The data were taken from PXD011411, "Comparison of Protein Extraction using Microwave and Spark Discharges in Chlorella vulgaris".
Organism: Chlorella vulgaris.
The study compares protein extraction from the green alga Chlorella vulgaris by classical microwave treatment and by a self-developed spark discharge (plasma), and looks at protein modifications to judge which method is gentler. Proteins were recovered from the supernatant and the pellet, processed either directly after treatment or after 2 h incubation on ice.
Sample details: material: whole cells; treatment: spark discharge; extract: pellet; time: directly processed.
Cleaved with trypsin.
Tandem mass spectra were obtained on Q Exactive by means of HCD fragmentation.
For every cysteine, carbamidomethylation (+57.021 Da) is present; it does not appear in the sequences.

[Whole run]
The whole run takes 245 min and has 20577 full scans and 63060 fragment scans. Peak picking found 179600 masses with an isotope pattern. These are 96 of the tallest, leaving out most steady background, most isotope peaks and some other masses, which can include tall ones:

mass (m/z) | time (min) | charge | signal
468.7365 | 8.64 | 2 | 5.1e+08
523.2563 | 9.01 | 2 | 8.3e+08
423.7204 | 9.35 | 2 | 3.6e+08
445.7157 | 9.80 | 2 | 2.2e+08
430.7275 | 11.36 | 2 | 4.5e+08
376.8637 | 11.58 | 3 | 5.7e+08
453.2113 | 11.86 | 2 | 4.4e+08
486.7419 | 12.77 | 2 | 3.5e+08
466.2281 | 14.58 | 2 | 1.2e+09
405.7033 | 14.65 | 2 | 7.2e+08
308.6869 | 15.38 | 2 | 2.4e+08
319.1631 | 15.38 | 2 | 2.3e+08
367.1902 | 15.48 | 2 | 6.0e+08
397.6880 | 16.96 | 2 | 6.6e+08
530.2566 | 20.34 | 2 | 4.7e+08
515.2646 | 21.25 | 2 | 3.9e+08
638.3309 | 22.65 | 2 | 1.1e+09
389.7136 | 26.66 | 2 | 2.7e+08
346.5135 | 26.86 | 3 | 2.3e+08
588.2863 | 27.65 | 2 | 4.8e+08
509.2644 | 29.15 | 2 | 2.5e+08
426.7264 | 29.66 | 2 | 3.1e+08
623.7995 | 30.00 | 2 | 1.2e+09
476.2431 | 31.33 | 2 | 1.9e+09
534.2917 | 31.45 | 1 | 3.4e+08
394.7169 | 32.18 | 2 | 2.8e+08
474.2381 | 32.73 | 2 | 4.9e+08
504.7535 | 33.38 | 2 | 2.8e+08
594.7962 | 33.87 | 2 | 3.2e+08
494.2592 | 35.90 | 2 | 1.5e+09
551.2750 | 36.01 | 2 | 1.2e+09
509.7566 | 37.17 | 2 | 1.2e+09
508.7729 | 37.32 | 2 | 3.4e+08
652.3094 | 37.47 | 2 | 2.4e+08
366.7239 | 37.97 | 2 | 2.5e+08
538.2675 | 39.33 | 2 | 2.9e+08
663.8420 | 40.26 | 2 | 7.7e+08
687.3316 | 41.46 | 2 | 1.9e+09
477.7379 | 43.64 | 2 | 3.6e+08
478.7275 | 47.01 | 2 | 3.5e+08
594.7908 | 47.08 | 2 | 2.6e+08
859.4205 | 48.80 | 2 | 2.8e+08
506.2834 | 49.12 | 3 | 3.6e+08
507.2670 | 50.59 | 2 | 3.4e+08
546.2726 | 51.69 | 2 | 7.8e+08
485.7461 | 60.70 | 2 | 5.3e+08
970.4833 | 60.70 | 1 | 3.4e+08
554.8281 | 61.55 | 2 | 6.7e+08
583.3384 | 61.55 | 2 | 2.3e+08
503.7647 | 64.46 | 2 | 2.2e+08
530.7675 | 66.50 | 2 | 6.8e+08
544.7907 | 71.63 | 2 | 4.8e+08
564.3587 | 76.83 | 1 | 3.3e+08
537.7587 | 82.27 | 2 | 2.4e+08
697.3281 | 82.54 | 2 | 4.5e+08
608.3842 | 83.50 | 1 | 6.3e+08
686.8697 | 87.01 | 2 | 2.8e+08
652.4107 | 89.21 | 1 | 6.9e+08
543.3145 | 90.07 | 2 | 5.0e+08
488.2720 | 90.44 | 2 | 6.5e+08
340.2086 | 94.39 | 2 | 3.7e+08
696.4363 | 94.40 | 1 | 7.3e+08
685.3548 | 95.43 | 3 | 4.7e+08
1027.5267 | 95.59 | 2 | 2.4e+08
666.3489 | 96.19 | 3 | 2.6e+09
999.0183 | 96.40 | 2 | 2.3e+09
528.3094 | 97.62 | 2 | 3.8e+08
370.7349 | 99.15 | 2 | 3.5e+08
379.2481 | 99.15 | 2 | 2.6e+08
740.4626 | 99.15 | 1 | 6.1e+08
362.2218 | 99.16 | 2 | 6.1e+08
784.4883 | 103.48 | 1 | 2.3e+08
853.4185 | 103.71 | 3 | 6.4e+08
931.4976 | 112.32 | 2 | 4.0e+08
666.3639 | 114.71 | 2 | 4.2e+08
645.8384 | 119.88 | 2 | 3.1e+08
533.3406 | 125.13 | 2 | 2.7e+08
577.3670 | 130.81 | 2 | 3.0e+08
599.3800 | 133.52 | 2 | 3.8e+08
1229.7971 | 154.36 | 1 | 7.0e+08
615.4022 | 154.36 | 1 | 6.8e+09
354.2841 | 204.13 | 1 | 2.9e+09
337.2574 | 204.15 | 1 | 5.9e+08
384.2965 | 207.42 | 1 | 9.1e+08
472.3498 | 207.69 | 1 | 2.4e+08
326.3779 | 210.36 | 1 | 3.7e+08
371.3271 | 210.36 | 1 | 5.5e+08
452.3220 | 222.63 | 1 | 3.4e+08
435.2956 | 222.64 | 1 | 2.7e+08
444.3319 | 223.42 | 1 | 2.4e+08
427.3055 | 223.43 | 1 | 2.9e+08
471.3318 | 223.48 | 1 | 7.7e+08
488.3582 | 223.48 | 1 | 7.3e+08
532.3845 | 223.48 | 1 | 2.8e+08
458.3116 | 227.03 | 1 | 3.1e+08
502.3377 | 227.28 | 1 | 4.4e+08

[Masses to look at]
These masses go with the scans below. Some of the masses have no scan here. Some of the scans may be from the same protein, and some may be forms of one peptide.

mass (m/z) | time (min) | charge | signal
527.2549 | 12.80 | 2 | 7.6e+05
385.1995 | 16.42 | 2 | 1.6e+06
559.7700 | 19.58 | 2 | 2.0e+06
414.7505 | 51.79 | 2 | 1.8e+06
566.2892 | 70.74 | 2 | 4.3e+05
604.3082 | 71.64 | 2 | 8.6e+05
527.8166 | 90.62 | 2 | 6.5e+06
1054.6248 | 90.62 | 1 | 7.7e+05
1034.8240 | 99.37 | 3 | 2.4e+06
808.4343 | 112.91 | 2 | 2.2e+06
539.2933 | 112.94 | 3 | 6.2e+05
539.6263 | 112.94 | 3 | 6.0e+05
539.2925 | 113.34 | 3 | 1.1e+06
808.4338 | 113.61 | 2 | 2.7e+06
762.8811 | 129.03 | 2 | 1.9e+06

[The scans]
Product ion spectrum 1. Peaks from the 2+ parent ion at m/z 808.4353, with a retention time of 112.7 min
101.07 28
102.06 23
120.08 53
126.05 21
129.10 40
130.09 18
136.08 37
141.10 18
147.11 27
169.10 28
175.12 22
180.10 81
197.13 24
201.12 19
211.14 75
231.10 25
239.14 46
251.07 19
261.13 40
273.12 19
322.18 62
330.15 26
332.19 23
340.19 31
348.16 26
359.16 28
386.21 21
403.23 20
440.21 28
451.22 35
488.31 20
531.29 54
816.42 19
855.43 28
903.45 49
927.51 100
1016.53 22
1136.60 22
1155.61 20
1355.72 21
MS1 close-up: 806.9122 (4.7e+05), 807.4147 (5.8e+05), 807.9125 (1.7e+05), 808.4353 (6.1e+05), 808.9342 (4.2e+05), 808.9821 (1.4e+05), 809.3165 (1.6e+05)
ID: LM[Oxidation]SLDLPAGVDIEVK (prob. 90%)
Protein: Small ribosomal subunit protein uS10 domain-containing protein (D9Q98_000673, A0A9D4Z2G3)
Explained peaks: 147.11: y1+ +K; 488.31: y4+ +IEV; 927.51: y9+; 1155.61: y11+ +DL; 261.13: b2+ +LM[Oxidation]; 348.16: b3+ +S; 129.10: y1-H2O+; 130.09: y1-NH3+; 197.13: b2-CH4SO+; 330.15: b3-H2O+; 440.21: internal PAGVD; 102.06: imm(E)

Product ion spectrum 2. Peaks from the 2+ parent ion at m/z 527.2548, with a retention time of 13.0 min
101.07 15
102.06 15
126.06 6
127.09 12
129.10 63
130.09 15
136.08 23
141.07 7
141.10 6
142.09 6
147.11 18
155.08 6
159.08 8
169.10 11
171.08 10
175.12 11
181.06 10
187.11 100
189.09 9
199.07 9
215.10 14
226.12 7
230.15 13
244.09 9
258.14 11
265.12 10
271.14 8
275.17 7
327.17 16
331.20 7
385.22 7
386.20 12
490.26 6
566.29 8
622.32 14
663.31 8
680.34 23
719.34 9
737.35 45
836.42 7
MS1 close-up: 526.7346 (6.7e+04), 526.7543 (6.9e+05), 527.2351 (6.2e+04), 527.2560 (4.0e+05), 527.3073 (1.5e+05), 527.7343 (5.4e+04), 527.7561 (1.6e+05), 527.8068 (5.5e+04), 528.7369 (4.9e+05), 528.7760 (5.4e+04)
ID: ESGVNYQQK with an M+1 precursor (prob. 99%)
Protein: NADH dehydrogenase [ubiquinone] 1 beta subcomplex subunit 10 (D9Q98_002156, A0A9D4TVU3)
Explained peaks: 147.11: y1+ +K; 275.17: y2+ +Q; 566.29: y4+ +YQ; 680.34: y5+ +N; 836.42: y7+ +GV; 129.10: y1-H2O+; 130.09: y1-NH3+; 258.14: y2-NH3+; 385.22: y3-H2O+; 386.20: y3-NH3+; 663.31: y5-NH3+; 199.07: b2-H2O+; 102.06: a1+; 189.09: a2+; 271.14: internal GVN; 101.07: imm(Q); 136.08: imm(Y)

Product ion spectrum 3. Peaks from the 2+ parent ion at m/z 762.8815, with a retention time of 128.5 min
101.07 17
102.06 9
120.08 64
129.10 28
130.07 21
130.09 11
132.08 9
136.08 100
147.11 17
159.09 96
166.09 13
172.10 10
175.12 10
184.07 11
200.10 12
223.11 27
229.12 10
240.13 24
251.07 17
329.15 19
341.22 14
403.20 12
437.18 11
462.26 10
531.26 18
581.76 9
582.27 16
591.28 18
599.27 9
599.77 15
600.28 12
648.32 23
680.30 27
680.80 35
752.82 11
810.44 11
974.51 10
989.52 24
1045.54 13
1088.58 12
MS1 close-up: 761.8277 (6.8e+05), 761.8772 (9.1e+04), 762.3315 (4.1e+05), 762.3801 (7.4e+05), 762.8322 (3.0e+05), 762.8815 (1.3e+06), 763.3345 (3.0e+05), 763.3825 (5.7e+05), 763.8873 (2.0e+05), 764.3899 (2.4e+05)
ID: SYWVDLLGESVEK (prob. 90%)
Protein: Small ribosomal subunit protein uS10 domain-containing protein (D9Q98_000673, A0A9D4Z2G3)
Explained peaks: 147.11: y1+ +K; 462.26: y4+ +SVE; 648.32: y6+ +GE; 989.52: y9+ +DLL; 1088.58: y10+ +V; 437.18: b3+ +SYW; 129.10: y1-H2O+; 130.09: y1-NH3+; 223.11: a2+; 102.06: imm(E); 136.08: imm(Y); 159.09: imm(W)

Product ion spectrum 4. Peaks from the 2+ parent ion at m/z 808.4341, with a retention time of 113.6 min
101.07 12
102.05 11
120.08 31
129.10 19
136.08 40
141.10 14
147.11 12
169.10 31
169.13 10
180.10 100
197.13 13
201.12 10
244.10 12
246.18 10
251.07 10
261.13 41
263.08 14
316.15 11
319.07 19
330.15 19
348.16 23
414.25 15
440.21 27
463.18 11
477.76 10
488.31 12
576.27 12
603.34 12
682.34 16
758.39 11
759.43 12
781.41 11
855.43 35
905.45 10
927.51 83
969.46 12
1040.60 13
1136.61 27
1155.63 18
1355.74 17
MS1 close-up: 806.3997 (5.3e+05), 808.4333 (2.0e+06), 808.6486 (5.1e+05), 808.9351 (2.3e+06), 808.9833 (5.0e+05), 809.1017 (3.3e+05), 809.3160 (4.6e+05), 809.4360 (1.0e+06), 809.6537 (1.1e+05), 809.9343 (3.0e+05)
The same precursor as scan 1. The peaks in common include scan 1's b2+, b3+, y1+, y4+, y9+ and y11+.
ID: LM[Oxidation]SLDLPAGVDIEVK (prob. 99%)
Protein: Small ribosomal subunit protein uS10 domain-containing protein (D9Q98_000673, A0A9D4Z2G3)
Explained peaks: 147.11: y1+ +K; 246.18: y2+ +V; 488.31: y4+ +IE; 603.34: y5+ +D; 759.43: y7+ +GV; 927.51: y9+ +PA; 1040.60: y10+ +L; 1155.63: y11+ +D; 1355.74: y13+ +SL; 261.13: b2+ +LM[Oxidation]; 348.16: b3+ +S; 576.27: b5+ +LD; 129.10: y1-H2O+; 197.13: b2-CH4SO+; 330.15: b3-H2O+; 316.15: internal SLD; 440.21: internal PAGVD; 463.18: internal M[Oxidation]SLD; 102.05: imm(E)

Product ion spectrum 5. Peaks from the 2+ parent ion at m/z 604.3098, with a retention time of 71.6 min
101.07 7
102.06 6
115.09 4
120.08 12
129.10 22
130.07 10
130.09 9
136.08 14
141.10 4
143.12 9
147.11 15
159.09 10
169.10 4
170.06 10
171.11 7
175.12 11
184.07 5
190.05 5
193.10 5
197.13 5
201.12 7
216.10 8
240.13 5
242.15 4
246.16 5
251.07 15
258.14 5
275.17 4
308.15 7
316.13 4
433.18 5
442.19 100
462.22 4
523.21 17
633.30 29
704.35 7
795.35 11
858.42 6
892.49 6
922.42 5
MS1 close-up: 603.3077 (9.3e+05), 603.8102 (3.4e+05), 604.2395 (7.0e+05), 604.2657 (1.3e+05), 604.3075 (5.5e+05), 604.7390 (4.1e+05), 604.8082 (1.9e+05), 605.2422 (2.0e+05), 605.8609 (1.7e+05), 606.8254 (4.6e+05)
ID: WELYNAGVQK (prob. 75%) / other (prob. 25%)
Protein: NADH dehydrogenase [ubiquinone] 1 beta subcomplex subunit 10 (D9Q98_002156, A0A9D4TVU3), if the peptide is right
Explained peaks: 147.11: y1+ +K; 275.17: y2+ +Q; 892.49: y8+; 316.13: b2+ +WE; 129.10: y1-H2O+; 130.09: y1-NH3+; 258.14: y2-NH3+; 101.07: imm(Q); 102.06: imm(E); 136.08: imm(Y); 159.09: imm(W)

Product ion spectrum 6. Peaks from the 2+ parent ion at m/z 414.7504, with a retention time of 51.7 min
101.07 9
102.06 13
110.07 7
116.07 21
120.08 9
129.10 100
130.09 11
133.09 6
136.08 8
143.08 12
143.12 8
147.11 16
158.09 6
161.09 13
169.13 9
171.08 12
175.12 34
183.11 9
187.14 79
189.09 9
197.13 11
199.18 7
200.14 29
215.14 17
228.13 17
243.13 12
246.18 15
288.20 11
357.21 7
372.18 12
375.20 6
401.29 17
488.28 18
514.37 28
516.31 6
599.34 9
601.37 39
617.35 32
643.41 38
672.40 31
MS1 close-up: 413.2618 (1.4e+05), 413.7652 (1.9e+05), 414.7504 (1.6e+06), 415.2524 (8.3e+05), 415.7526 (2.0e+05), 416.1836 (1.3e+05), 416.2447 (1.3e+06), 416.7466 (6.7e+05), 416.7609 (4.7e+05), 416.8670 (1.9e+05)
ID: QVLLEAR (prob. 50%) / QVAELLR (prob. 25%) / QVEALLR (prob. 15%)
More than one peptide fits the precursor and some of the fragments.
Protein: Neurotransmitter-gated ion-channel transmembrane domain-containing protein (D9Q98_008297, A0A9D4YT37), if the peptide is right
Explained peaks (top candidate): 175.12: y1+ +R; 375.20: y3+ +EA; 488.28: y4+ +L; 601.37: y5+ +L; 228.13: b2+ +QV; 158.09: y1-NH3+; 101.07: a1+; 200.14: a2+; 102.06: imm(E)

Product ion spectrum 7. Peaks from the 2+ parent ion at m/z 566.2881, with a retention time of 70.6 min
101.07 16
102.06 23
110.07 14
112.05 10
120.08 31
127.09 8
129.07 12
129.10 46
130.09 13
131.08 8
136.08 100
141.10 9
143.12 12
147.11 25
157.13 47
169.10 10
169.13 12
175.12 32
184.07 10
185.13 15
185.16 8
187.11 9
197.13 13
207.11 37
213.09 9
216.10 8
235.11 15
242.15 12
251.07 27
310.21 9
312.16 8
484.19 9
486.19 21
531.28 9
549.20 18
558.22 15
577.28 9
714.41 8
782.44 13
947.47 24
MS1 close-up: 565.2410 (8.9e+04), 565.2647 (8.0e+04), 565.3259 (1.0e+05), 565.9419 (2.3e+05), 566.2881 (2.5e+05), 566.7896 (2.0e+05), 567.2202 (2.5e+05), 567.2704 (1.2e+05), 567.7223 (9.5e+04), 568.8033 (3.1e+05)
ID: YADPVLYYK (prob. 90%)
Protein: NADH dehydrogenase [ubiquinone] 1 beta subcomplex subunit 10 (D9Q98_002156, A0A9D4TVU3)
Explained peaks: 147.11: y1+ +K; 782.44: y6+; 235.11: b2+ +YA; 129.10: y1-H2O+; 130.09: y1-NH3+; 207.11: a2+; 310.21: internal PVL; 312.16: internal DPV; 136.08: imm(Y)

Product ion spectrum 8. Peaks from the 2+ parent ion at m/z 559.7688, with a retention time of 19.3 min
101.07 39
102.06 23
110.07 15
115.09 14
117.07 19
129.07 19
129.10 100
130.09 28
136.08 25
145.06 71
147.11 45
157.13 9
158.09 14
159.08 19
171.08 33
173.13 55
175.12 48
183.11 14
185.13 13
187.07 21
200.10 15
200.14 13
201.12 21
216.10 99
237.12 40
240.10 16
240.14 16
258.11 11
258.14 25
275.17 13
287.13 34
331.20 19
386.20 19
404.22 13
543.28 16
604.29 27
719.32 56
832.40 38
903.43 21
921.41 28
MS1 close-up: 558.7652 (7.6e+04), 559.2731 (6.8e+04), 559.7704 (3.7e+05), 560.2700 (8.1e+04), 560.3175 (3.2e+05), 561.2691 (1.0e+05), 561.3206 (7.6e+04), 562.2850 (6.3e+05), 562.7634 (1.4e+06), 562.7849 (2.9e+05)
ID: SGAALDAEEQK (prob. 99%)
Protein: Protein kinase domain-containing protein (D9Q98_009517, A0A9D4TFD8)
Explained peaks: 147.11: y1+ +K; 275.17: y2+ +Q; 404.22: y3+ +E; 604.29: y5+ +AE; 719.32: y6+ +D; 832.40: y7+ +L; 903.43: y8+ +A; 145.06: b2+ +SG; 216.10: b3+ +A; 287.13: b4+ +A; 129.10: y1-H2O+; 130.09: y1-NH3+; 258.14: y2-NH3+; 386.20: y3-H2O+; 117.07: a2+; 129.07: internal GA; 157.13: internal AL-CO; 159.08: internal DA-CO; 185.13: internal AL; 187.07: internal DA; 200.10: internal GAA; 240.10: internal EQ-H2O; 258.11: internal EQ; 101.07: imm(Q); 102.06: imm(E)

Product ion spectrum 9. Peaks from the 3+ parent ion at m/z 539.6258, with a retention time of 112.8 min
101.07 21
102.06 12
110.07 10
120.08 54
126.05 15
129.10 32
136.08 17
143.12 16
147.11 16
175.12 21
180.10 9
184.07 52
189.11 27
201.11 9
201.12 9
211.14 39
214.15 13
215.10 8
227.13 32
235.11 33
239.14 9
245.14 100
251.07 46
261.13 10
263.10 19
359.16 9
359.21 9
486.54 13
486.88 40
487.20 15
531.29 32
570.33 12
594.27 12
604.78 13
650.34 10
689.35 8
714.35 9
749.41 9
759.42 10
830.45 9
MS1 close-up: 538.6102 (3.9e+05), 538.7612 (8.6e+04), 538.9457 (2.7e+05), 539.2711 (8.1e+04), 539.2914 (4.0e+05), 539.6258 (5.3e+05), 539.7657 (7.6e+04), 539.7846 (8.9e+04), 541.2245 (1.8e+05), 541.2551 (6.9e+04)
ID: LM[Oxidation]SLDLPAGVDIEVK with an M+1 precursor (prob. 80%) / other (prob. 20%)
Protein: Small ribosomal subunit protein uS10 domain-containing protein (D9Q98_000673, A0A9D4Z2G3), if the peptide is right
Explained peaks: 147.11: y1+ +K; 759.42: y7+; 830.45: y8+ +A; 261.13: b2+ +LM[Oxidation]; 689.35: b6+; 129.10: y1-H2O+; 102.06: imm(E)

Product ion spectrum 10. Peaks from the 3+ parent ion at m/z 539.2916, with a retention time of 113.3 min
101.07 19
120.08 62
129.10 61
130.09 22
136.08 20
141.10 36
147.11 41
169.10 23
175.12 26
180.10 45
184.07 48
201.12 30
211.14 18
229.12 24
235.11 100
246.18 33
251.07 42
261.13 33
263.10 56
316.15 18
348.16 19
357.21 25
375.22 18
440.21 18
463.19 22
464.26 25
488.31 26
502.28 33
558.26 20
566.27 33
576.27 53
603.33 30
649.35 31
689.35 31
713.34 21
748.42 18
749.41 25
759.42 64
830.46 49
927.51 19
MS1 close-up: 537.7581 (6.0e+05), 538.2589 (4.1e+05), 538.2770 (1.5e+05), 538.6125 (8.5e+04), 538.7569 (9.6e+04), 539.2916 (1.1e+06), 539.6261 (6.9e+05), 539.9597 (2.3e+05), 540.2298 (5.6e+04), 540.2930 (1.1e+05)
The same neutral mass as scan 4, in a different charge state and at about the same time. The peaks in common include scan 4's b3+, b5+, y1+, y2+, y4+, y5+, y7+ and y9+.
ID: LM[Oxidation]SLDLPAGVDIEVK (prob. 99%)
Protein: Small ribosomal subunit protein uS10 domain-containing protein (D9Q98_000673, A0A9D4Z2G3)
Explained peaks: 147.11: y1+ +K; 246.18: y2+ +V; 375.22: y3+ +E; 488.31: y4+ +I; 603.33: y5+ +D; 759.42: y7+ +GV; 830.46: y8+ +A; 927.51: y9+ +P; 464.26: y9++; 261.13: b2+ +LM[Oxidation]; 348.16: b3+ +S; 576.27: b5+ +LD; 689.35: b6+ +L; 129.10: y1-H2O+; 130.09: y1-NH3+; 357.21: y3-H2O+; 558.26: b5-H2O+; 316.15: internal SLD; 440.21: internal PAGVD; 463.19: internal M[Oxidation]SLD

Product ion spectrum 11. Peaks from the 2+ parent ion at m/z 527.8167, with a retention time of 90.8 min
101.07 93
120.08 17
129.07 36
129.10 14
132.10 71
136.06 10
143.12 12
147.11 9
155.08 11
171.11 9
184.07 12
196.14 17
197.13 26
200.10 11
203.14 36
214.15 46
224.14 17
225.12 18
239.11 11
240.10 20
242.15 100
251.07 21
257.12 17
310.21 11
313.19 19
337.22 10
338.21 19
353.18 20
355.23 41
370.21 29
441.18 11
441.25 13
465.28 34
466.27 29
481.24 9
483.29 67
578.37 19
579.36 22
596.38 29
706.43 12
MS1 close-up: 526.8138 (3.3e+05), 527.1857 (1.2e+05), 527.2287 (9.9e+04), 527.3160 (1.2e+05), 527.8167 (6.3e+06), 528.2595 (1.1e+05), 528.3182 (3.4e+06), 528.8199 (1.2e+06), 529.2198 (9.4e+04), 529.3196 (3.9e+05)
ID: QIIQLQQAL (prob. 99%)
Protein: carbonic anhydrase (D9Q98_010108, A0A9D4TNJ7)
Explained peaks: 132.10: y1+ +L; 203.14: y2+ +A; 242.15: b2+ +QI; 355.23: b3+ +I; 483.29: b4+ +Q; 596.38: b5+ +L; 313.19: y3-H2O+; 441.25: y4-H2O+; 224.14: b2-H2O+; 225.12: b2-NH3+; 337.22: b3-H2O+; 338.21: b3-NH3+; 465.28: b4-H2O+; 466.27: b4-NH3+; 578.37: b5-H2O+; 579.36: b5-NH3+; 706.43: b6-H2O+; 101.07: a1+; 214.15: a2+; 200.10: internal QA; 257.12: internal QQ; 370.21: internal QLQ

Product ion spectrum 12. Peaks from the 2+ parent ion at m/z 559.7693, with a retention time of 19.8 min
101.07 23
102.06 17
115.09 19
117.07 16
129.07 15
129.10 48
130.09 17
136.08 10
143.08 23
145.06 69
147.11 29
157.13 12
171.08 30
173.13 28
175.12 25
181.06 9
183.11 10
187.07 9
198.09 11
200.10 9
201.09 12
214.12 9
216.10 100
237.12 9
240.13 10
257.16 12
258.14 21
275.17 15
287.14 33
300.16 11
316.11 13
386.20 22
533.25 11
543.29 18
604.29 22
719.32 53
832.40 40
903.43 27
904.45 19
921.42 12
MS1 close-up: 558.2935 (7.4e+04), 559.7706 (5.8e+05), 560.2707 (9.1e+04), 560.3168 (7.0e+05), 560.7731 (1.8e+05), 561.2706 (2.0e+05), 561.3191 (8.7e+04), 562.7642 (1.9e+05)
The same precursor as scan 8. The peaks in common include that scan's b3+, b4+, y1+, y2+, y5+, y6+, y7+ and y8+.
ID: SGAALDAEEQK (prob. 99%)
Protein: Protein kinase domain-containing protein (D9Q98_009517, A0A9D4TFD8)
Explained peaks: 147.11: y1+ +K; 275.17: y2+ +Q; 533.25: y4+ +EE; 604.29: y5+ +A; 719.32: y6+ +D; 832.40: y7+ +L; 903.43: y8+ +A; 145.06: b2+ +SG; 216.10: b3+ +A; 287.14: b4+ +A; 129.10: y1-H2O+; 130.09: y1-NH3+; 257.16: y2-H2O+; 258.14: y2-NH3+; 386.20: y3-H2O+; 198.09: b3-H2O+; 117.07: a2+; 115.09: internal AA-CO; 129.07: internal GA; 143.08: internal AA; 187.07: internal DA; 200.10: internal GAA; 201.09: internal AE; 300.16: internal ALD; 316.11: internal DAE; 101.07: imm(Q); 102.06: imm(E)

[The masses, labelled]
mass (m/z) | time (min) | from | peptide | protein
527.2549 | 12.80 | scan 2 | ESGVNYQQK with an M+1 precursor | NADH dehydrogenase [ubiquinone] 1 beta subcomplex subunit 10 (A0A9D4TVU3)
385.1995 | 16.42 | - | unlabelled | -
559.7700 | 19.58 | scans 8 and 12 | SGAALDAEEQK | Protein kinase domain-containing protein (A0A9D4TFD8)
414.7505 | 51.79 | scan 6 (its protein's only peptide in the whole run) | QVLLEAR (only a guess) | Neurotransmitter-gated ion-channel transmembrane domain-containing protein (A0A9D4YT37), if the peptide is right (rests on one peptide)
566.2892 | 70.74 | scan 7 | YADPVLYYK | NADH dehydrogenase [ubiquinone] 1 beta subcomplex subunit 10 (A0A9D4TVU3)
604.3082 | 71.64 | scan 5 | WELYNAGVQK (uncertain) | NADH dehydrogenase [ubiquinone] 1 beta subcomplex subunit 10 (A0A9D4TVU3), if the peptide is right
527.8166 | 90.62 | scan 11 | QIIQLQQAL | carbonic anhydrase (A0A9D4TNJ7)
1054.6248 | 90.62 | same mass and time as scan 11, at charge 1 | QIIQLQQAL | carbonic anhydrase (A0A9D4TNJ7)
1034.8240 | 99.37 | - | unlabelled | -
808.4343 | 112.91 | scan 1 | LM[Oxidation]SLDLPAGVDIEVK | Small ribosomal subunit protein uS10 domain-containing protein (A0A9D4Z2G3)
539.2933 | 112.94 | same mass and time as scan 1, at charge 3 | LM[Oxidation]SLDLPAGVDIEVK | Small ribosomal subunit protein uS10 domain-containing protein (A0A9D4Z2G3)
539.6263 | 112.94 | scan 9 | LM[Oxidation]SLDLPAGVDIEVK with an M+1 precursor (uncertain) | Small ribosomal subunit protein uS10 domain-containing protein (A0A9D4Z2G3), if the peptide is right
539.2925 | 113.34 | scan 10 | LM[Oxidation]SLDLPAGVDIEVK | Small ribosomal subunit protein uS10 domain-containing protein (A0A9D4Z2G3)
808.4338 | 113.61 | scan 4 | LM[Oxidation]SLDLPAGVDIEVK | Small ribosomal subunit protein uS10 domain-containing protein (A0A9D4Z2G3)
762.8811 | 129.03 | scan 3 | SYWVDLLGESVEK | Small ribosomal subunit protein uS10 domain-containing protein (A0A9D4Z2G3)

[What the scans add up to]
- Scans 1, 3, 4 and 10: 2 peptides of Small ribosomal subunit protein uS10 domain-containing protein (D9Q98_000673, A0A9D4Z2G3). These scans cover residues 78-90 and 153-167 of its 168 residues. Scan 9 may belong here too.
- Scans 2 and 7: 2 peptides of NADH dehydrogenase [ubiquinone] 1 beta subcomplex subunit 10 (D9Q98_002156, A0A9D4TVU3). These scans cover residues 21-29 and 58-66 of its 105 residues. Scan 5 may belong here too.